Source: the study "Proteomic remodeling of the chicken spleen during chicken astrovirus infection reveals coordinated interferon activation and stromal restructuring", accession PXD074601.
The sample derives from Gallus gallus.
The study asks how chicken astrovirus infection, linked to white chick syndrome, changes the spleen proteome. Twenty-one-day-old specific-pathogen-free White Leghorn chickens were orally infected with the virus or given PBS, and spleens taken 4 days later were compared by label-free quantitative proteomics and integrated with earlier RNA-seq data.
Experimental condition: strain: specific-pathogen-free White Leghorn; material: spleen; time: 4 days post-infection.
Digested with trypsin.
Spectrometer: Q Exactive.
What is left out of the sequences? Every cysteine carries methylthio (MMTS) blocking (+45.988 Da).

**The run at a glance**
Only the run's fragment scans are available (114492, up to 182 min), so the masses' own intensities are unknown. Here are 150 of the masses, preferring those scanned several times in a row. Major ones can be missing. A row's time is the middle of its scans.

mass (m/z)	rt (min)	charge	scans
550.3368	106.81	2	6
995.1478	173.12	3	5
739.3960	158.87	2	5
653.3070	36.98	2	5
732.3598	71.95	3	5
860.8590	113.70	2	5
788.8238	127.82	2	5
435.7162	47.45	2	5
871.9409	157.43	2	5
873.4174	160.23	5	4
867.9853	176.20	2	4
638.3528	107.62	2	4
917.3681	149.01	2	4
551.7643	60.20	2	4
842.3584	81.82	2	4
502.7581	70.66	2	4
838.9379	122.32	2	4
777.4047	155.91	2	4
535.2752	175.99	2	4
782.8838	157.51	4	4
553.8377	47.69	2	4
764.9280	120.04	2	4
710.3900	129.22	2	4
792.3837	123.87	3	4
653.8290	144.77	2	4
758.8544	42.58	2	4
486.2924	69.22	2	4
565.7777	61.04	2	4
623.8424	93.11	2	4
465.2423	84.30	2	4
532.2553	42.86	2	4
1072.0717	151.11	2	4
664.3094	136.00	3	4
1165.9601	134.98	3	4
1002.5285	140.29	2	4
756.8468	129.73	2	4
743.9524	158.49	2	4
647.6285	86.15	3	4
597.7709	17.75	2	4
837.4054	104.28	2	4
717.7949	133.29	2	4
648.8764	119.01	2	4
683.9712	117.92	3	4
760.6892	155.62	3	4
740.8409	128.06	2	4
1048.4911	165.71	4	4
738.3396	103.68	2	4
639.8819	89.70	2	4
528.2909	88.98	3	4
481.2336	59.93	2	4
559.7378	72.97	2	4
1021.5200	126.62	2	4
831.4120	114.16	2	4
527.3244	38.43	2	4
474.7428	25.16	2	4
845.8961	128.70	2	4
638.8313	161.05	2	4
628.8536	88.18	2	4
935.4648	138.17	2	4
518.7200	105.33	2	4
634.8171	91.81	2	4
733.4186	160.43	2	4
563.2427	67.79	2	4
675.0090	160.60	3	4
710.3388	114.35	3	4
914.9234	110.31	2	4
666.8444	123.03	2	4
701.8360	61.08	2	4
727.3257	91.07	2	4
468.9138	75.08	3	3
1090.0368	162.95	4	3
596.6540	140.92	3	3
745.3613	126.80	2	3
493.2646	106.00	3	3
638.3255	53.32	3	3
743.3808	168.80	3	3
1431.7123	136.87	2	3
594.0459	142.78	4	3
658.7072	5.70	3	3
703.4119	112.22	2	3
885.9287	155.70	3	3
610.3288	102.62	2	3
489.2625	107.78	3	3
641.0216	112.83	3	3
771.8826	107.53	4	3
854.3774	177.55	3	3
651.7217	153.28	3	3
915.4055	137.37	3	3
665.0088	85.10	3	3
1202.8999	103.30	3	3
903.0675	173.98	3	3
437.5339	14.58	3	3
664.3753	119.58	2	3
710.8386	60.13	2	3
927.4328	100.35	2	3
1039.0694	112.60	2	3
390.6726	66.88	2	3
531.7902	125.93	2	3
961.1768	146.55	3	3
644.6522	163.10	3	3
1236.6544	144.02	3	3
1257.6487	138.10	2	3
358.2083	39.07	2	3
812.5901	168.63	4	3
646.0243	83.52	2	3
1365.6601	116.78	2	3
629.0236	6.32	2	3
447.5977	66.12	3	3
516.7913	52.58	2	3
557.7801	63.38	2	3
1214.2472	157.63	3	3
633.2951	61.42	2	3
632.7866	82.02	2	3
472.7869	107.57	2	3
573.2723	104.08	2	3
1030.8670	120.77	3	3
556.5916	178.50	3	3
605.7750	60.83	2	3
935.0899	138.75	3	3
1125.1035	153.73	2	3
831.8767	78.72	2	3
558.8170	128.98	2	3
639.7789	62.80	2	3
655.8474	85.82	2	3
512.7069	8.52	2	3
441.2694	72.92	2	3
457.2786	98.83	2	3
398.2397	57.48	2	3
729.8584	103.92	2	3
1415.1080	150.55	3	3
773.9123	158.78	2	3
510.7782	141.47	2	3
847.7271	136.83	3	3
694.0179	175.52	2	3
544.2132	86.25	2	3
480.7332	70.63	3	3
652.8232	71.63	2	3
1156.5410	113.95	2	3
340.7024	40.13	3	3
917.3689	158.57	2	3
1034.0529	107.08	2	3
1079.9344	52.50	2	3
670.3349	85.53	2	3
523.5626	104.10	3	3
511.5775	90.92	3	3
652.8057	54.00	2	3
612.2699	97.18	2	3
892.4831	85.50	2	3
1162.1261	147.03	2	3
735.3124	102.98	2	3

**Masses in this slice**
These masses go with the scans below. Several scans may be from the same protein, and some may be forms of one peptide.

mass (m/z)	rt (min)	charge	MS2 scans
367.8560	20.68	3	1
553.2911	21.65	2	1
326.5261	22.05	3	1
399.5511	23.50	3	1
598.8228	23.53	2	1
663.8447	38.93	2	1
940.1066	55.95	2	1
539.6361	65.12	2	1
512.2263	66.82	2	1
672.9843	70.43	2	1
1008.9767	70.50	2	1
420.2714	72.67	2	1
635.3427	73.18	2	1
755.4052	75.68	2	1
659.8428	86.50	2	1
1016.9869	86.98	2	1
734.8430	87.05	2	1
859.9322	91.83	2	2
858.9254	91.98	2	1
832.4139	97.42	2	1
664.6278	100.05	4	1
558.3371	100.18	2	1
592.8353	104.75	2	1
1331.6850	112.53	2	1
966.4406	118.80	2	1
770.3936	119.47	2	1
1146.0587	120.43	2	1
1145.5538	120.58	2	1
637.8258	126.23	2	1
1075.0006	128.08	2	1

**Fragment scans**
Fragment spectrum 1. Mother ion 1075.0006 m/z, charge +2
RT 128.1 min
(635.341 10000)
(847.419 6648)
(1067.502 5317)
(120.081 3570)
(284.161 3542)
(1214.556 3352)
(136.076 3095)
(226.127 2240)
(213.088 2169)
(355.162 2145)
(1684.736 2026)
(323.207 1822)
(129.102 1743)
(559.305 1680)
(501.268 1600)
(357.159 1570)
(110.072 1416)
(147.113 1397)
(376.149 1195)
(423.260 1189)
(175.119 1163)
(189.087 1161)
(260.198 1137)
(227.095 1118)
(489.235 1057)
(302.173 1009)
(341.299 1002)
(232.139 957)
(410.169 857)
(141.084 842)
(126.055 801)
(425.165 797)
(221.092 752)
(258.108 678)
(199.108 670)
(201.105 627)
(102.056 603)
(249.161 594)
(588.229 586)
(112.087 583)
Interpretation: TSIYGGPMQFGYPDPDYLK
Assignment confidence: almost certain, 99%
Interpreted peaks:
- y1, 147.113
- y2, 260.198
- y3, 423.260
- y5, 635.341
- y7, 847.419
- y9, 1067.502
- b2, 189.087
- b3, 302.173
- y1-H2O, 129.102
- b3-H2O, 284.161
- internal PD, 213.088
- internal YG, 221.092
- internal PMQ, 357.159
- internal YPD, 376.149
- internal PDPD, 425.165
- internal PDYL, 489.235
- internal PDPDY, 588.229
- imm F, 120.081
- imm Y, 136.076

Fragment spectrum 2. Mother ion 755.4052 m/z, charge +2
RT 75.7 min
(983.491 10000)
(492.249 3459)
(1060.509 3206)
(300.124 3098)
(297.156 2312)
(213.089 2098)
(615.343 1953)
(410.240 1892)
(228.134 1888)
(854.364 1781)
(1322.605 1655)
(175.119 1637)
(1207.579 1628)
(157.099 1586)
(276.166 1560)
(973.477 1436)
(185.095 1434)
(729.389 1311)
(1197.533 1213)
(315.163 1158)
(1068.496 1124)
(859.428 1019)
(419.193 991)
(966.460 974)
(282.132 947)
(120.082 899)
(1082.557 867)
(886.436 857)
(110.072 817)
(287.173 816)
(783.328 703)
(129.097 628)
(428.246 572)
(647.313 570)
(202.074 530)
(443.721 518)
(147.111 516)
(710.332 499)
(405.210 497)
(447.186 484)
Interpretation: NLSLVPPAAPSSGSGR
Assignment confidence: highly likely, 90%
Interpreted peaks:
- y1, 175.119
- y7, 647.313
- y10, 886.436
- y10 2+, 443.721
- y11, 983.491
- y11 2+, 492.249
- y12, 1082.557
- b2, 228.134
- b3, 315.163
- b4, 428.246
- y11-NH3, 966.460
- b3-H2O, 297.156
- b4-H2O, 410.240
- a3, 287.173
Another precursor seems to contribute: SGGIETIANEYSDR, 2+, precursor 756.35. Ions: y6 783.328, y7 854.364, y9 1068.496, y10 1197.533

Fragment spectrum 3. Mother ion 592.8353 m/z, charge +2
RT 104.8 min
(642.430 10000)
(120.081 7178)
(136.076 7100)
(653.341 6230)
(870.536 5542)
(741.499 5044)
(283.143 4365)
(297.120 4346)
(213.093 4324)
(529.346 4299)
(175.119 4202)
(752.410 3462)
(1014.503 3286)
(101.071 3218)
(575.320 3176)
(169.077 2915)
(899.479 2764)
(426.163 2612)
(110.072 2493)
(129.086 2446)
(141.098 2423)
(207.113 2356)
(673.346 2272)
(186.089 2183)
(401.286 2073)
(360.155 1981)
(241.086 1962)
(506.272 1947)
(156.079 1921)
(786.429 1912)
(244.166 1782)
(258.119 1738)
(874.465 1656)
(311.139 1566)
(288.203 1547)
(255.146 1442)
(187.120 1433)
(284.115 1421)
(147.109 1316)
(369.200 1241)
Interpretation: EGQEVLQLLR
Assignment confidence: almost certain, 99%
Interpreted peaks:
- y1, 175.119
- y2, 288.203
- y3, 401.286
- y4, 529.346
- y5, 642.430
- y6, 741.499
- y7, 870.536
- b3-H2O, 297.120
- b4-H2O, 426.163
- imm Q, 101.071
Another precursor seems to contribute: APDFVFYAPR, 2+, precursor 591.80. Ions: y4 506.272, y5 653.341, y6 752.410, y7 899.479, y8 1014.503

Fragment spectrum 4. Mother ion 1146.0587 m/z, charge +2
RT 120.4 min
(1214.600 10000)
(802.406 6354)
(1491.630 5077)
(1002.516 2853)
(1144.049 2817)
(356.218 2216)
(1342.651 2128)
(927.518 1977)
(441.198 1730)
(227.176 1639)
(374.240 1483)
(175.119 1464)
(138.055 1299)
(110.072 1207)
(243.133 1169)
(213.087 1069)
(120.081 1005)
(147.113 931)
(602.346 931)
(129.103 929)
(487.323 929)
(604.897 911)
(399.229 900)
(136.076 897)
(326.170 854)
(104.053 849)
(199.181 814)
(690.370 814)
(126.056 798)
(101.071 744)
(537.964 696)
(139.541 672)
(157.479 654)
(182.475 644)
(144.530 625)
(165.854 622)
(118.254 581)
Interpretation: ILEVGSTVCGAPDSLPVTENSR isolated at M+1
Assignment confidence: highly likely, 90%
Interpreted peaks:
- y1, 175.119
- y7, 802.406
- y9, 1002.516
- y11, 1214.600
- y13, 1342.651
- b2, 227.176
- b3, 356.218
- a2, 199.181
- internal PD, 213.087
- internal LE, 243.133

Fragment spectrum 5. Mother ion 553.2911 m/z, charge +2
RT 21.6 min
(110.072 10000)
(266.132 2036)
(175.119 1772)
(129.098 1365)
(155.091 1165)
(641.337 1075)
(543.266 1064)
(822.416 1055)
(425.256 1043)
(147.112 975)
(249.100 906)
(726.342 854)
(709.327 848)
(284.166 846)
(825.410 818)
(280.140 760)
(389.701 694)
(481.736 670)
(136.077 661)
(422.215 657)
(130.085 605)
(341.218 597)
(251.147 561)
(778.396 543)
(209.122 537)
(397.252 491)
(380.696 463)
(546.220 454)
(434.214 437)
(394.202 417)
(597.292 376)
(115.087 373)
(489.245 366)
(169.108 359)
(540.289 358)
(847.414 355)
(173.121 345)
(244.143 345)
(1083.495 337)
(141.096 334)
Interpretation: HQQLSDLHK
Assignment confidence: highly likely, 90%
Interpreted peaks:
- y1, 147.112
- y2, 284.166
- y3, 397.252
- b6, 709.327
- b7, 822.416
- y1-NH3, 130.085
- b2-NH3, 249.100
- b4-H2O, 489.245
- internal LH, 251.147
- imm H, 110.072

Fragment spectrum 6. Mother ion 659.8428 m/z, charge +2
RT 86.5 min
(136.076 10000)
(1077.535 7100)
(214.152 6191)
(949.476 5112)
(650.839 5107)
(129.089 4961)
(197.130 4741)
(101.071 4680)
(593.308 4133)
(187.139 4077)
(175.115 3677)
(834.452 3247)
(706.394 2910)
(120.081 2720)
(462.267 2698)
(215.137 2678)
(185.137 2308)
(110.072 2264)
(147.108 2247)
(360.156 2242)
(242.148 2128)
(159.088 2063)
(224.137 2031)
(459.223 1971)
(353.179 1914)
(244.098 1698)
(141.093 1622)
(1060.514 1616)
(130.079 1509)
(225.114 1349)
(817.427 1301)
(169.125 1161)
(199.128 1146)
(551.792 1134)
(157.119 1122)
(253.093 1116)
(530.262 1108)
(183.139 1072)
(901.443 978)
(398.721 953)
Interpretation: QIQDQLMSSIR
Assignment confidence: almost certain, 99%
Interpreted peaks:
- y4, 462.267
- y5, 593.308
- y6, 706.394
- y7, 834.452
- y8, 949.476
- y9, 1077.535
- b2, 242.148
- y7-NH3, 817.427
- y9-NH3, 1060.514
- y9-H2O 2+, 530.262
- b2-H2O, 224.137
- b3-NH3, 353.179
- a1, 101.071
- a2, 214.152
- prec-H2O 2+, 650.839

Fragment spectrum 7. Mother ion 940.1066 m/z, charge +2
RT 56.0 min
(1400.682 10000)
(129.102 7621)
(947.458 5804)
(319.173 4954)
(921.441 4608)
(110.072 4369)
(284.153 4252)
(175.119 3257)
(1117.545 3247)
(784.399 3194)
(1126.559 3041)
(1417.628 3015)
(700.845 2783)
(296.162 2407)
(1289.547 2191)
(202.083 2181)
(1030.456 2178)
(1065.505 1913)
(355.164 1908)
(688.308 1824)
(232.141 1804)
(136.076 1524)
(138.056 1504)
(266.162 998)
Interpretation: not identified

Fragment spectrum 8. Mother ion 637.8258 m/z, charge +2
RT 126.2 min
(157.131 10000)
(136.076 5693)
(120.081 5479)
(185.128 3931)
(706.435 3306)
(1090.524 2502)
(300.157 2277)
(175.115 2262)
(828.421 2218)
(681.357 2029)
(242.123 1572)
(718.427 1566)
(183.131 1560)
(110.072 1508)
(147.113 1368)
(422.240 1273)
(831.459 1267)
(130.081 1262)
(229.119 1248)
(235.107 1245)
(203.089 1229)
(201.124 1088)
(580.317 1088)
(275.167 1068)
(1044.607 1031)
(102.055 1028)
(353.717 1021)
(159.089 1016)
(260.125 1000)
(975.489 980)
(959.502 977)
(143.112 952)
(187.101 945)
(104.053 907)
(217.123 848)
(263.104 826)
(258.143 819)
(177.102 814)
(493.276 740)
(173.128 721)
Interpretation: AIDFFTSAFQK
Assignment confidence: almost certain, 99%
Interpreted peaks:
- y1, 147.113
- y2, 275.167
- y3, 422.240
- y4, 493.276
- y5, 580.317
- y6, 681.357
- y7, 828.421
- y8, 975.489
- y9, 1090.524
- b2, 185.128
- b3, 300.157
- y2-NH3, 258.143
- a2, 157.131
- internal ID-CO, 201.124
- internal ID, 229.119
- internal DF-CO, 235.107
- internal TSA, 260.125
- internal DF, 263.104
- imm F, 120.081

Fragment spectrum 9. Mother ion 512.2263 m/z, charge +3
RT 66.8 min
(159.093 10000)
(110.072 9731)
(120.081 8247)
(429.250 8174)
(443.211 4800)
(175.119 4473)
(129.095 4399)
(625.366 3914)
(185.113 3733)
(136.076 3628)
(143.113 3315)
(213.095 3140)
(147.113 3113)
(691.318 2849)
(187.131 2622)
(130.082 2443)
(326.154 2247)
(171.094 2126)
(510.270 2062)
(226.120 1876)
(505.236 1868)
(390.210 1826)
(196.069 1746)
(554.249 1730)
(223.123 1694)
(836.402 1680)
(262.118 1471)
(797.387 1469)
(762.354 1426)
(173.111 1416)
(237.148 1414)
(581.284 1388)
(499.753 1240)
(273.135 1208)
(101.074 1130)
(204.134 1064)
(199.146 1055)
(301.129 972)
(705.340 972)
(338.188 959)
Interpretation: unidentified

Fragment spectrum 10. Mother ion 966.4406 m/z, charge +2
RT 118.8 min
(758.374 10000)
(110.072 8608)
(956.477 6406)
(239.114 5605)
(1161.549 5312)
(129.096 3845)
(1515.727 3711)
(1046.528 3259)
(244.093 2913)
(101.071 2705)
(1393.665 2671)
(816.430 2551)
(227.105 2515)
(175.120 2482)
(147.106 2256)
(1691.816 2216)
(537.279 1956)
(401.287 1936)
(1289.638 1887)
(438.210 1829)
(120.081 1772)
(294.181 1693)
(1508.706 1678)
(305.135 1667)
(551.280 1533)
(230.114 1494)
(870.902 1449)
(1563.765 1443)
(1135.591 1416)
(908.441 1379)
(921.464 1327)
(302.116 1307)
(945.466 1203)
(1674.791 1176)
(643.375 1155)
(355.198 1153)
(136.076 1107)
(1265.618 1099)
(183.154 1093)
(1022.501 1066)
Interpretation: [Acetyl]-MQDPEKDTEWNDILR
Assignment confidence: almost certain, 99%
Interpreted peaks:
- y1, 175.120
- y3, 401.287
- y6, 816.430
- y7, 945.466
- y8, 1046.528
- y9, 1161.549
- y10, 1289.638
- y12, 1515.727
- y12 2+, 758.374
- b2, 302.116
- y14-H2O 2+, 870.902
- internal PEK, 355.198
- imm Q, 101.071
Another precursor seems to contribute: HTQAVEELTEQLEQFK, 2+, precursor 965.48. Ions: b2 239.114, y2 294.181, b4 438.210, b5 537.279, y4 551.280, b8 908.441, y7 921.464, y9 1135.591

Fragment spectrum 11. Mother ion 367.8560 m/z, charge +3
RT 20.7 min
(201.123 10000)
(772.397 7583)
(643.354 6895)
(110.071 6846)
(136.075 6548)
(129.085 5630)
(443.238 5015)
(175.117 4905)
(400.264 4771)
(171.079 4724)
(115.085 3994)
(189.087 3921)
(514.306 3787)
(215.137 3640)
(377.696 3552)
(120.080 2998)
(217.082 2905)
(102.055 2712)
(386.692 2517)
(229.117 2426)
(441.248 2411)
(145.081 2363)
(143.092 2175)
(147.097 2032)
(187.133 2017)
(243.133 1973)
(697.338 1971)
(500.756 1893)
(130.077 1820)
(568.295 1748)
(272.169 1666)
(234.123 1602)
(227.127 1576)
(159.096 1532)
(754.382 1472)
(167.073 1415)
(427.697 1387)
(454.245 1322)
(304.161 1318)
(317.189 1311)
Interpretation: TDLEENPRK
Assignment confidence: almost certain, 99%
Interpreted peaks:
- y3, 400.264
- y4, 514.306
- y5, 643.354
- y6, 772.397
- y7 2+, 443.238
- y8 2+, 500.756
- b2, 217.082
- y6-H2O, 754.382
- y6-H2O 2+, 377.696
- a2, 189.087
- imm E, 102.055

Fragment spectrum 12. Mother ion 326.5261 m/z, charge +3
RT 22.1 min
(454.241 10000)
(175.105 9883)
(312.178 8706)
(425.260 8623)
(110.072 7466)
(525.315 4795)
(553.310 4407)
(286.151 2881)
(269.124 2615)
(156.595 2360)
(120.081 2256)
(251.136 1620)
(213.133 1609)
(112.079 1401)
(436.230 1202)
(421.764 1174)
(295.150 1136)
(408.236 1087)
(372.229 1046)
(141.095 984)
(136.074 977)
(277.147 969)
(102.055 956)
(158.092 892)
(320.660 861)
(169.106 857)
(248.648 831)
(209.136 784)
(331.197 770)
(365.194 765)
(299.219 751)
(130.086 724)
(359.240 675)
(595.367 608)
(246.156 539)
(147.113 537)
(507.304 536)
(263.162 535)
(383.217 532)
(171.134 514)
Interpretation: PERAVLHR
Assignment confidence: highly likely, 90%
Interpreted peaks:
- y2, 312.178
- y2 2+, 156.595
- y3, 425.260
- y3 2+, 213.133
- y5, 595.367
- b4, 454.241
- b5, 553.310
- y1-NH3, 158.092
- y2-NH3, 295.150
- y3-NH3, 408.236
- y4-NH3, 507.304
- b3-H2O, 365.194
- b4-H2O, 436.230
- a5, 525.315
- internal ER, 286.151
- imm E, 102.055
- imm H, 110.072

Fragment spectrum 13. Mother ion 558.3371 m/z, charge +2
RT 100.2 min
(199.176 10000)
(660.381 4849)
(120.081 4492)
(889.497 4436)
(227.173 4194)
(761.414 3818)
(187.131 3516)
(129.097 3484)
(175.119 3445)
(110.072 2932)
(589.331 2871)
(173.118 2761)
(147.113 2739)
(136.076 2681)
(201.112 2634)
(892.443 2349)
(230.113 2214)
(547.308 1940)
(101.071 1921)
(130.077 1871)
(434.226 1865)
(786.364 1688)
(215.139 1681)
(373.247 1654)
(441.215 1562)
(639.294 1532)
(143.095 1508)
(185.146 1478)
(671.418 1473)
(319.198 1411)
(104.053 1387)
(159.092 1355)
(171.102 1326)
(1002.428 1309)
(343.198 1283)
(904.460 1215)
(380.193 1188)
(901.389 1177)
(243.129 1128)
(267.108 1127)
Interpretation: LLTQLLDTAK
Assignment confidence: almost certain, 99%
Interpreted peaks:
- y1, 147.113
- y3, 319.198
- y4, 434.226
- y5, 547.308
- y8, 889.497
- b2, 227.173
- internal LTQ, 343.198
- imm Q, 101.071

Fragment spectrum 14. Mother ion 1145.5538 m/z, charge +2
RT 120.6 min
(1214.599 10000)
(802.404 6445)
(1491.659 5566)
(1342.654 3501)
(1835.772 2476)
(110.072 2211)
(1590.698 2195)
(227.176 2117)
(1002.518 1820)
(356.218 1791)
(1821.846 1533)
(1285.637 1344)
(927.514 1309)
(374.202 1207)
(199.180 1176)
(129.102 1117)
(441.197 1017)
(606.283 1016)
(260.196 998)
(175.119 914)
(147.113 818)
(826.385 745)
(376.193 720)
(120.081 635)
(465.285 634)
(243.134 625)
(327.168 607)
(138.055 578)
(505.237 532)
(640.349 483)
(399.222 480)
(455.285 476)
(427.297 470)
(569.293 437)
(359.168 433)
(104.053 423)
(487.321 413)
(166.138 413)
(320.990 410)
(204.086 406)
Interpretation: ILEVGSTVCGAPDSLPVTENSR
Assignment confidence: almost certain, 99%
Interpreted peaks:
- y1, 175.119
- y3, 376.193
- y4, 505.237
- y5, 606.283
- y7, 802.404
- y9, 1002.518
- y11, 1214.599
- y12, 1285.637
- y13, 1342.654
- y14, 1491.659
- b2, 227.176
- b3, 356.218
- b4, 455.285
- y3-NH3, 359.168
- a2, 199.180
- internal LE, 243.134
- internal LEVG, 399.222

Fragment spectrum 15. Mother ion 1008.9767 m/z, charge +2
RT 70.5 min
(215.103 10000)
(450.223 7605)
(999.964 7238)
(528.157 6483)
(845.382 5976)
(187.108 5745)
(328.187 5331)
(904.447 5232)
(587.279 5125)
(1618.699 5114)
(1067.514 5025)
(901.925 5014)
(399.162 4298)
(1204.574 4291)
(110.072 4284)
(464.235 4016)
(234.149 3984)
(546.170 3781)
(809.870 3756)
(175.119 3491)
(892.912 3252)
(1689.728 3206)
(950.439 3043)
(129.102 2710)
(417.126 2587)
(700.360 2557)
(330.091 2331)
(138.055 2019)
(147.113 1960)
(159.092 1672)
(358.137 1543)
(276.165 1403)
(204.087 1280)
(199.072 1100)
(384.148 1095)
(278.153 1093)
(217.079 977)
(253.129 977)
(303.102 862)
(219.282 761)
Interpretation: DVLAGNDQHYGFLHSESK
Assignment confidence: almost certain, 99%
Interpreted peaks:
- y1, 147.113
- y2, 234.149
- y4, 450.223
- y5, 587.279
- y6, 700.360
- y8, 904.447
- y9, 1067.514
- y10, 1204.574
- y14, 1618.699
- y14 2+, 809.870
- y15 2+, 845.382
- y16 2+, 901.925
- b2, 215.103
- b3, 328.187
- b9, 950.439
- y1-H2O, 129.102
- y16-H2O 2+, 892.912
- a2, 187.108
- prec-H2O 2+, 999.964
- internal NDQ, 358.137
- imm H, 110.072

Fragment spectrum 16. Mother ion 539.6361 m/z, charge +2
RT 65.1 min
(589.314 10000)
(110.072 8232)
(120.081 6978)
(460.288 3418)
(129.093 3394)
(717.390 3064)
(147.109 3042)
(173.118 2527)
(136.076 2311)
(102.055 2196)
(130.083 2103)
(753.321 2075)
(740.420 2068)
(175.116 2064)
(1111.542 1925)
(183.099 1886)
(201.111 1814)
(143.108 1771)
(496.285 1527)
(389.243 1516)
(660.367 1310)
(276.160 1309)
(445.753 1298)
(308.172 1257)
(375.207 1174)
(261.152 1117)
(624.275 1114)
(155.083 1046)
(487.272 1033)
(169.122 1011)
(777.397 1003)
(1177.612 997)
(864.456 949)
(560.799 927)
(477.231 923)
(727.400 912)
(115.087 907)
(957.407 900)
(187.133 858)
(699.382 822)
Interpretation: no confident match
Several fragments fit a peptide of similar m/z: AASHQEEFGAEALTR, 3+, precursor 539.59. Ions: y4 460.288, b6 624.275, y6 660.367, y7 717.390, b7 753.321, y8 864.456, b9 957.407

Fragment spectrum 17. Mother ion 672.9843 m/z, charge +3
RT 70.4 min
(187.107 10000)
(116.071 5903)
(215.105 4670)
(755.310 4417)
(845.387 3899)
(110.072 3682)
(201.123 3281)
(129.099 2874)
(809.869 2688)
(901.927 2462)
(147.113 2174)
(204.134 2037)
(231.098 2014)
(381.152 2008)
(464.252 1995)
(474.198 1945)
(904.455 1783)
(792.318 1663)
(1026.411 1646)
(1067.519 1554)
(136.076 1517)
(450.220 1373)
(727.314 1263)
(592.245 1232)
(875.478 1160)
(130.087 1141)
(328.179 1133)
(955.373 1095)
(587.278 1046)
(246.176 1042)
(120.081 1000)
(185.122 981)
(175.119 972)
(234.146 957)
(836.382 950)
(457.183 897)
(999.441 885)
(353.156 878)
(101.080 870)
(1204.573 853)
Same neutral mass as scan 15, at another charge and at about the same time. Shared peaks include scan 15's y4, y5, y8, y9, y10, y14 2+, y15 2+ and y16 2+.
Interpretation: DVLAGNDQHYGFLHSESK
Assignment confidence: almost certain, 99%
Interpreted peaks:
- y1, 147.113
- y2, 234.146
- y4, 450.220
- y5, 587.278
- y8, 904.455
- y9, 1067.519
- y10, 1204.573
- y14 2+, 809.869
- y15 2+, 845.387
- y16 2+, 901.927
- b2, 215.105
- y1-NH3, 130.087
- y15-H2O 2+, 836.382
- a2, 187.107
- internal DQH, 381.152
- imm H, 110.072
- imm F, 120.081
- imm Y, 136.076

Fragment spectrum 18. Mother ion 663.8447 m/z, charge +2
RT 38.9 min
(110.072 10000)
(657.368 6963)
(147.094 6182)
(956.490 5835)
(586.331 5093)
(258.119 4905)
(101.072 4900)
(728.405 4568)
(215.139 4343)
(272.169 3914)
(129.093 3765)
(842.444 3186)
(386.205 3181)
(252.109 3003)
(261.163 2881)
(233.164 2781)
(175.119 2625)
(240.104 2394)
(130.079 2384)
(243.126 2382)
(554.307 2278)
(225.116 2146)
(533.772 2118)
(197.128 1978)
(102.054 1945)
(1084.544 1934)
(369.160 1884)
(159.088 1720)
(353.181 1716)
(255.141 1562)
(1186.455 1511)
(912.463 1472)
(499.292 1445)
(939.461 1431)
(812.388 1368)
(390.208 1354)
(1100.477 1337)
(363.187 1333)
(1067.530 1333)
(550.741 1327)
Interpretation: ELQNNAASINPR
Assignment confidence: almost certain, 99%
Interpreted peaks:
- y1, 175.119
- y2, 272.169
- y5, 586.331
- y6, 657.368
- y7, 728.405
- y8, 842.444
- y9, 956.490
- y10, 1084.544
- y9-NH3, 939.461
- y10-NH3, 1067.530
- y10-H2O 2+, 533.772
- b3-H2O, 353.181
- a1, 102.054
- a2, 215.139
- internal ASIN, 386.205
- imm Q, 101.072

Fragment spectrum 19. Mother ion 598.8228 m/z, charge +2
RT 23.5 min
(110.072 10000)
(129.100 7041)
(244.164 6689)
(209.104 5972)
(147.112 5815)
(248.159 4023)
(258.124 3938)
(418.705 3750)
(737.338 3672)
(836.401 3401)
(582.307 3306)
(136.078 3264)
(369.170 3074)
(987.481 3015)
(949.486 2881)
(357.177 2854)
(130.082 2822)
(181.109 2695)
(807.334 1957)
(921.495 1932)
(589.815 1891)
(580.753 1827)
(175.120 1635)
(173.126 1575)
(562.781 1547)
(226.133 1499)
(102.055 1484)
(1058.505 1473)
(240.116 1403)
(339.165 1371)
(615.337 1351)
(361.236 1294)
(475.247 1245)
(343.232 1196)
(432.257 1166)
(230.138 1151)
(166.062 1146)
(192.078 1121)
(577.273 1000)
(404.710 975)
Interpretation: HRDGAAEVLTK
Assignment confidence: highly likely, 90%
Interpreted peaks:
- y1, 147.112
- y2, 248.159
- b7, 737.338
- b7 2+, 369.170
- b8, 836.401
- b8 2+, 418.705
- b9, 949.486
- b9 2+, 475.247
- y3-H2O, 343.232
- a9, 921.495
- prec-H2O 2+, 589.815
- imm E, 102.055
- imm H, 110.072

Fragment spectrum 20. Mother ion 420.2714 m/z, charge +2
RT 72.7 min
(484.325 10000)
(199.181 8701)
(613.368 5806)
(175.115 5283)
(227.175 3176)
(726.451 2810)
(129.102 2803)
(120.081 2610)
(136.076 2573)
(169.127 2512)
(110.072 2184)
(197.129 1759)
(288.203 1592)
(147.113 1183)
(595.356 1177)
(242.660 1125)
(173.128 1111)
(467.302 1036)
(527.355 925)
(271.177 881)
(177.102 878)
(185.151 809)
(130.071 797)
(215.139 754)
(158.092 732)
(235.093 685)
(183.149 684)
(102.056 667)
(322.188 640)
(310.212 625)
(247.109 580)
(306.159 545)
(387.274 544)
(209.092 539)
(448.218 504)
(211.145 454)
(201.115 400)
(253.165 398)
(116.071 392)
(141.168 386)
Interpretation: LLEPVLR
Assignment confidence: almost certain, 99%
Interpreted peaks:
- y2, 288.203
- y3, 387.274
- y4, 484.325
- y5, 613.368
- y6, 726.451
- b2, 227.175
- y1-NH3, 158.092
- y2-NH3, 271.177
- y4-NH3, 467.302
- y5-H2O, 595.356
- a2, 199.181
- internal PV, 197.129
- internal PVL, 310.212
- imm E, 102.056

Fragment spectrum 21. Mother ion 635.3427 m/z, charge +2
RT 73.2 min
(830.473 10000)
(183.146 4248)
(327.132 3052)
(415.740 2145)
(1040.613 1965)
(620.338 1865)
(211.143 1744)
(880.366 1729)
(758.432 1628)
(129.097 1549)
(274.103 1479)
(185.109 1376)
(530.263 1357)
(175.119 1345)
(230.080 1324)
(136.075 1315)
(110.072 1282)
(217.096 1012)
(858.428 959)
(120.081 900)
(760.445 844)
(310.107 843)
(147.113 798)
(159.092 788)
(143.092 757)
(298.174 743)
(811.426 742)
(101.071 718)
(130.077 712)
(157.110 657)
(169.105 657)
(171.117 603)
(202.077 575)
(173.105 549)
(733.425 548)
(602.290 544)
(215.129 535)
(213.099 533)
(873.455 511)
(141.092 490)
Interpretation: NDPLPISTVGTR
Assignment confidence: almost certain, 99%
Interpreted peaks:
- y1, 175.119
- y6, 620.338
- y7, 733.425
- y8, 830.473
- y8 2+, 415.740
- y10, 1040.613
- b2, 230.080
- b3, 327.132
- y1-H2O, 157.110
- b3-NH3, 310.107
- internal PL, 211.143
- internal PIS, 298.174

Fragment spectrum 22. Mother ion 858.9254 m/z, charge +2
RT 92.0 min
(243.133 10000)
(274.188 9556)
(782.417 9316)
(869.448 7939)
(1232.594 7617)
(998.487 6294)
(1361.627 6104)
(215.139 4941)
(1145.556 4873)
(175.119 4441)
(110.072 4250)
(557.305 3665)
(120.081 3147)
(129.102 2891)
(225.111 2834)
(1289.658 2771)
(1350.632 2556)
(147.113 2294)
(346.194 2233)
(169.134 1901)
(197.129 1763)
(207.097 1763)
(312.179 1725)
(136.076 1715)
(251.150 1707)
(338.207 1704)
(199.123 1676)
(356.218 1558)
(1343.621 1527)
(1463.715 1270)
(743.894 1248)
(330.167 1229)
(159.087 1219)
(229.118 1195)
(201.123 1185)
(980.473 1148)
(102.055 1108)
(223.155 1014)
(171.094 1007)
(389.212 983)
Interpretation: ELIESFESPQPADVR
Assignment confidence: almost certain, 99%
Interpreted peaks:
- y1, 175.119
- y2, 274.188
- y3, 389.212
- y5, 557.305
- y7, 782.417
- y8, 869.448
- y9, 998.487
- y10, 1145.556
- y11, 1232.594
- y12, 1361.627
- b2, 243.133
- b3, 356.218
- y9-H2O, 980.473
- y12-H2O, 1343.621
- b3-H2O, 338.207
- a1, 102.055
- a2, 215.139
- internal IES, 330.167
- imm F, 120.081

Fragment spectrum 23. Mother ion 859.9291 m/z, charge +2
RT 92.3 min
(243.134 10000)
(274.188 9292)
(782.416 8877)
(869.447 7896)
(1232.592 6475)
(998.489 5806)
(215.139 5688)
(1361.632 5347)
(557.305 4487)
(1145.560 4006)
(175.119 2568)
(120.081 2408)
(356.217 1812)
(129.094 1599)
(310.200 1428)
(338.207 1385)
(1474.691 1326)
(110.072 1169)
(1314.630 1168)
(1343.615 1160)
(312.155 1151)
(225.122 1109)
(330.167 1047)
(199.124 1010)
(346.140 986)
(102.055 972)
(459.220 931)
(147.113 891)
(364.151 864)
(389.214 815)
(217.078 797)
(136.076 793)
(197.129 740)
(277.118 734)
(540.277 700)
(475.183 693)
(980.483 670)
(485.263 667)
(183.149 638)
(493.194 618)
Interpretation: ELIESFESPQPADVR isolated at M+2
Assignment confidence: almost certain, 99%
Interpreted peaks:
- y1, 175.119
- y2, 274.188
- y3, 389.214
- y5, 557.305
- y7, 782.416
- y8, 869.447
- y9, 998.489
- y10, 1145.560
- y11, 1232.592
- y12, 1361.632
- b2, 243.134
- b3, 356.217
- b4, 485.263
- y5-NH3, 540.277
- y9-H2O, 980.483
- y12-H2O, 1343.615
- b2-H2O, 225.122
- b3-H2O, 338.207
- a1, 102.055
- a2, 215.139
- internal FE, 277.118
- internal IES-H2O, 312.155
- internal IES, 330.167
- internal ESF-H2O, 346.140
- internal ESF, 364.151
- internal ESFE, 493.194
- imm F, 120.081

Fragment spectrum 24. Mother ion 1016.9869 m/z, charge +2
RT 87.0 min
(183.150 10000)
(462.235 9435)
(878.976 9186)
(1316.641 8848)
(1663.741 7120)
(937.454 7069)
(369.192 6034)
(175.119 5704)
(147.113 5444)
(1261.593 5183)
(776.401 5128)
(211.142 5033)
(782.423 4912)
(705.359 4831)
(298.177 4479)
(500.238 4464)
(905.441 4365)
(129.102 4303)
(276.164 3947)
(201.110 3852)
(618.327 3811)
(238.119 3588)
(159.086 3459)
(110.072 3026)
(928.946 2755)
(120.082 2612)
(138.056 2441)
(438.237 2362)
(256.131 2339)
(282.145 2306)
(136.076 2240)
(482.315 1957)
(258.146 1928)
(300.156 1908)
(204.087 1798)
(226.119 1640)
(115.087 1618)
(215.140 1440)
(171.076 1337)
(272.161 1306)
Interpretation: GTPLSSDLNNQEASGVWEK isolated at M+1
Assignment confidence: almost certain, 99%
Interpreted peaks:
- y1, 147.113
- y3, 462.235
- y5, 618.327
- y6, 705.359
- y7, 776.401
- y8, 905.441
- y11, 1261.593
- y15, 1663.741
- y17 2+, 937.454
- b3, 256.131
- y1-H2O, 129.102
- y2-H2O, 258.146
- y17-NH3 2+, 928.946
- b3-H2O, 238.119
- b5-H2O, 438.237
- internal PLS, 298.177
- internal PLSSD, 500.238

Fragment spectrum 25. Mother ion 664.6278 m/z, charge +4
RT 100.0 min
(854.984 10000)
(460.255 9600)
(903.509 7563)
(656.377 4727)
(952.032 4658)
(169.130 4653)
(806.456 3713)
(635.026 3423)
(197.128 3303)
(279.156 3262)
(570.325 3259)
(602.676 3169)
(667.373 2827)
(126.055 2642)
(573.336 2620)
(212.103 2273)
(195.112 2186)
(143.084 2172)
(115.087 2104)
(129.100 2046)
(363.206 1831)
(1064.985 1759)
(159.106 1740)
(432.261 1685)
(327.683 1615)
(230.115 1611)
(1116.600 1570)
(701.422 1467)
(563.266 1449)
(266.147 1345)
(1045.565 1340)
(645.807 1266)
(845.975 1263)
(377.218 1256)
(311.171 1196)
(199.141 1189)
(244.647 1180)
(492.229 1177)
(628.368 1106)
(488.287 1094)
Interpretation: PVPPPPAPPPPPTLALANTEKPTLSR
Assignment confidence: highly likely, 90%
Interpreted peaks:
- y5, 573.336
- y9, 1045.565
- y10, 1116.600
- y15 2+, 806.456
- y16 2+, 854.984
- y16 3+, 570.325
- y17 2+, 903.509
- y17 3+, 602.676
- y18 2+, 952.032
- y18 3+, 635.026
- y19 3+, 667.373
- b2, 197.128
- b5, 488.287
- b7, 656.377
- y16-H2O 2+, 845.975
- internal PP, 195.112
- internal PPPPA, 460.255

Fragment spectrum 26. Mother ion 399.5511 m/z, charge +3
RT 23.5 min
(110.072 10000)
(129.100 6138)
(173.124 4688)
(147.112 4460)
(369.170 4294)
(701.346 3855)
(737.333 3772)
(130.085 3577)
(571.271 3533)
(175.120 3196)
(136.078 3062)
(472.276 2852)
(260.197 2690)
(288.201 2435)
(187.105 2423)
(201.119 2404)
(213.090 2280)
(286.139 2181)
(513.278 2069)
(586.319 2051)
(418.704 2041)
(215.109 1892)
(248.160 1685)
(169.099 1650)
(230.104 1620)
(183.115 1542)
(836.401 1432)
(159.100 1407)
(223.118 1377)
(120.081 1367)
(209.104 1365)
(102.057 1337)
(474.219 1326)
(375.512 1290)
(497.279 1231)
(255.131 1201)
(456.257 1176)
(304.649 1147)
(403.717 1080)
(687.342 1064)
Same neutral mass as scan 19, in a different charge state and at about the same time. The peaks in common include scan 19's b7, b7 2+, b8, b8 2+, y1 and y2.
Interpretation: HRDGAAEVLTK
Assignment confidence: almost certain, 99%
Interpreted peaks:
- y1, 147.112
- y2, 248.160
- b6 2+, 304.649
- b7, 737.333
- b7 2+, 369.170
- b8, 836.401
- b8 2+, 418.704
- y1-NH3, 130.085
- imm H, 110.072

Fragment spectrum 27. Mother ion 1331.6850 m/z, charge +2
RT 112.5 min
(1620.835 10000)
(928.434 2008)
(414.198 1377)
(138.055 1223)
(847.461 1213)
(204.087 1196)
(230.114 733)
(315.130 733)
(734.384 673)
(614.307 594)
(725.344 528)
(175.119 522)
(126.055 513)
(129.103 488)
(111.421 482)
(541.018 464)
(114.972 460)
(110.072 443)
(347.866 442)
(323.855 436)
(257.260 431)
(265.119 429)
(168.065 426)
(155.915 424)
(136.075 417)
Interpretation: VAQDVTQEGIPVANTYQLNQTIMK isolated at M+1
Assignment confidence: highly likely, 90%
Interpreted peaks:
- y6, 734.384
- y7, 847.461
- y14, 1620.835
- b4, 414.198
- b6, 614.307
- b9, 928.434
- y1-H2O, 129.103
- b7-NH3, 725.344
- internal TQ, 230.114
- internal TY, 265.119
- internal AQD, 315.130
- imm Y, 136.075

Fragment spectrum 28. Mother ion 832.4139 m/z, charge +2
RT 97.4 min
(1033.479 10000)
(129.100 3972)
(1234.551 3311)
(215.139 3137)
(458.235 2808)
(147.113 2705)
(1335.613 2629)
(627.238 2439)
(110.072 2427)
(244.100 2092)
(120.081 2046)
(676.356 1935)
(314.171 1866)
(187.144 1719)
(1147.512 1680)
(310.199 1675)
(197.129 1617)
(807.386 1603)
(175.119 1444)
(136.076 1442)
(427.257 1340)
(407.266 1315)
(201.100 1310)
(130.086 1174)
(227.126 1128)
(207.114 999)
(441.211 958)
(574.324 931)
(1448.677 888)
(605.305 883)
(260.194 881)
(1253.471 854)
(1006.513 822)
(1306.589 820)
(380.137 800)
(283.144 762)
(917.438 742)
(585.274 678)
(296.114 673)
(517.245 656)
Interpretation: ITITSNPEMAFPGER isolated at M+1
Assignment confidence: almost certain, 99%
Interpreted peaks:
- y1, 175.119
- y4, 458.235
- y5, 605.305
- y7, 807.386
- y9, 1033.479
- y9 2+, 517.245
- y10, 1147.512
- y11, 1234.551
- y12, 1335.613
- y13, 1448.677
- b2, 215.139
- y4-NH3, 441.211
- b2-H2O, 197.129
- a2, 187.144
- imm F, 120.081

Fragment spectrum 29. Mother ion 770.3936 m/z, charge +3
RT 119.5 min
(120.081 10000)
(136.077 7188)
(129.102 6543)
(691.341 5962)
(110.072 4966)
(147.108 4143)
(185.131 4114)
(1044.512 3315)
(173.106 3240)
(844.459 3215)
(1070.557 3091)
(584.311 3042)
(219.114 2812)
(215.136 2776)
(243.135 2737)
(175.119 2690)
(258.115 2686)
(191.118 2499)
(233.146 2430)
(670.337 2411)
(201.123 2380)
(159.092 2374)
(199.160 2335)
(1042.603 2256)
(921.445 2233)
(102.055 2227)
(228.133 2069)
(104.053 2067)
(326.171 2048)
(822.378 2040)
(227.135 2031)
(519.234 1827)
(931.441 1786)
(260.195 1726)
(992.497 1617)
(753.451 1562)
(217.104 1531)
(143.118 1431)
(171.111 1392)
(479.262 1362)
Interpretation: AFIGKPAPDFTATAVMPDGQFK
Assignment confidence: highly likely, 90%
Interpreted peaks:
- y4, 479.262
- y6, 691.341
- y7, 822.378
- y8, 921.445
- y9, 992.497
- b2, 219.114
- y1-H2O, 129.102
- a2, 191.118
- imm M, 104.053
- imm F, 120.081

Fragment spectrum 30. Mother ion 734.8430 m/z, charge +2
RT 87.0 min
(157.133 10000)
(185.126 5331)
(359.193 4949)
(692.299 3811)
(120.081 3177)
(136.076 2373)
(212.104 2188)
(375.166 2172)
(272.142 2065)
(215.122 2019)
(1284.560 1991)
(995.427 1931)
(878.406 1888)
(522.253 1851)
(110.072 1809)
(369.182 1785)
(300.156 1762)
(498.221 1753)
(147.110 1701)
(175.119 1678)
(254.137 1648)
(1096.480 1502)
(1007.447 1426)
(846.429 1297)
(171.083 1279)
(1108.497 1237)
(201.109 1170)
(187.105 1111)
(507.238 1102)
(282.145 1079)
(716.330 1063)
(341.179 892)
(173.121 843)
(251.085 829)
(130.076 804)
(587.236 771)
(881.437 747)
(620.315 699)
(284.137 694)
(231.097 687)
Interpretation: AISTTCIPNYPDK
Assignment confidence: almost certain, 99%
Interpreted peaks:
- y3, 359.193
- y4, 522.253
- y7, 846.429
- y8, 995.427
- y8 2+, 498.221
- y9, 1096.480
- y11, 1284.560
- b2, 185.126
- y3-H2O, 341.179
- y6-NH3, 716.330
- a2, 157.133
- internal PN, 212.104
- internal PNY, 375.166
- imm Y, 136.076

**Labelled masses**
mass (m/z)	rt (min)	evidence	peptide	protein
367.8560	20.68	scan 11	TDLEENPRK	PDCL3
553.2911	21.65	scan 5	HQQLSDLHK	RBM10
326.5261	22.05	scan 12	PERAVLHR	UNC45A
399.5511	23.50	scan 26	HRDGAAEVLTK	DTX3L
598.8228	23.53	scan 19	HRDGAAEVLTK	DTX3L
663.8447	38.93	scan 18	ELQNNAASINPR	SCAMP2
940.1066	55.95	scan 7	unassigned	-
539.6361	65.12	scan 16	unassigned	-
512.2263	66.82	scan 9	unassigned	-
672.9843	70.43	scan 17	DVLAGNDQHYGFLHSESK	DTX3L
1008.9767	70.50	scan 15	DVLAGNDQHYGFLHSESK	DTX3L
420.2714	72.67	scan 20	LLEPVLR	DTX3L
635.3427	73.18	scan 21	NDPLPISTVGTR	INTS13
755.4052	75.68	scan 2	NLSLVPPAAPSSGSGR	WH2 domain-containing protein (Q5F3Q7)
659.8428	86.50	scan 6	QIQDQLMSSIR	PDCL3
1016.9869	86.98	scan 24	GTPLSSDLNNQEASGVWEK isolated at M+1	DTX3L
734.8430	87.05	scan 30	AISTTCIPNYPDK	PDCL3
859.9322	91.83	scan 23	ELIESFESPQPADVR isolated at M+2	RBM10
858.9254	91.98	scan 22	ELIESFESPQPADVR	RBM10
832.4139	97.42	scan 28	ITITSNPEMAFPGER isolated at M+1	UNC45A
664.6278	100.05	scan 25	PVPPPPAPPPPPTLALANTEKPTLSR	WH2 domain-containing protein (Q5F3Q7)
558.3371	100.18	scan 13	LLTQLLDTAK	UNC45A
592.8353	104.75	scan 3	EGQEVLQLLR	DTX3L
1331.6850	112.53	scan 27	VAQDVTQEGIPVANTYQLNQTIMK isolated at M+1	DTX3L
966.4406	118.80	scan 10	[Acetyl]-MQDPEKDTEWNDILR	PDCL3
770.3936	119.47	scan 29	AFIGKPAPDFTATAVMPDGQFK	PRDX1
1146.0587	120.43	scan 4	ILEVGSTVCGAPDSLPVTENSR isolated at M+1	UNC45A
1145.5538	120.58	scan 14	ILEVGSTVCGAPDSLPVTENSR	UNC45A
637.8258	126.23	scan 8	AIDFFTSAFQK	DTX3L
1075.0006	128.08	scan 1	TSIYGGPMQFGYPDPDYLK	DTX3L

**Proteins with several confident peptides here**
- Scans 1, 3, 8, 15, 17, 19, 20, 24, 26 and 27: 8 peptides of E3 ubiquitin-protein ligase (DTX3L, A0A8V0ZF21). These scans cover residues 120-130, 190-207, 279-313, 380-386, 514-532, 666-675 and 707-725 of its 737 residues.
- Scans 2 and 25: 2 peptides of WH2 domain-containing protein (RCJMB04_9m19, Q5F3Q7). These scans cover residues 2-27 and 329-344 of its 494 residues.
- Scans 4, 12, 13, 14 and 28: 4 peptides of Protein unc-45 homolog A (UNC45A, A0A1D5P9T4). These scans cover residues 41-48, 185-194, 333-354 and 701-715 of its 931 residues.
- Scans 5, 22 and 23: 2 peptides of RNA binding motif protein 10 (RBM10, A0A1D5PQ66). These scans cover residues 214-228 and 761-769 of its 911 residues.
- Scans 6, 10, 11 and 30: 4 peptides of Phosducin-like protein 3 (PDCL3, Q5ZL90). These scans cover residues 1-15, 150-162 and 207-226 of its 240 residues.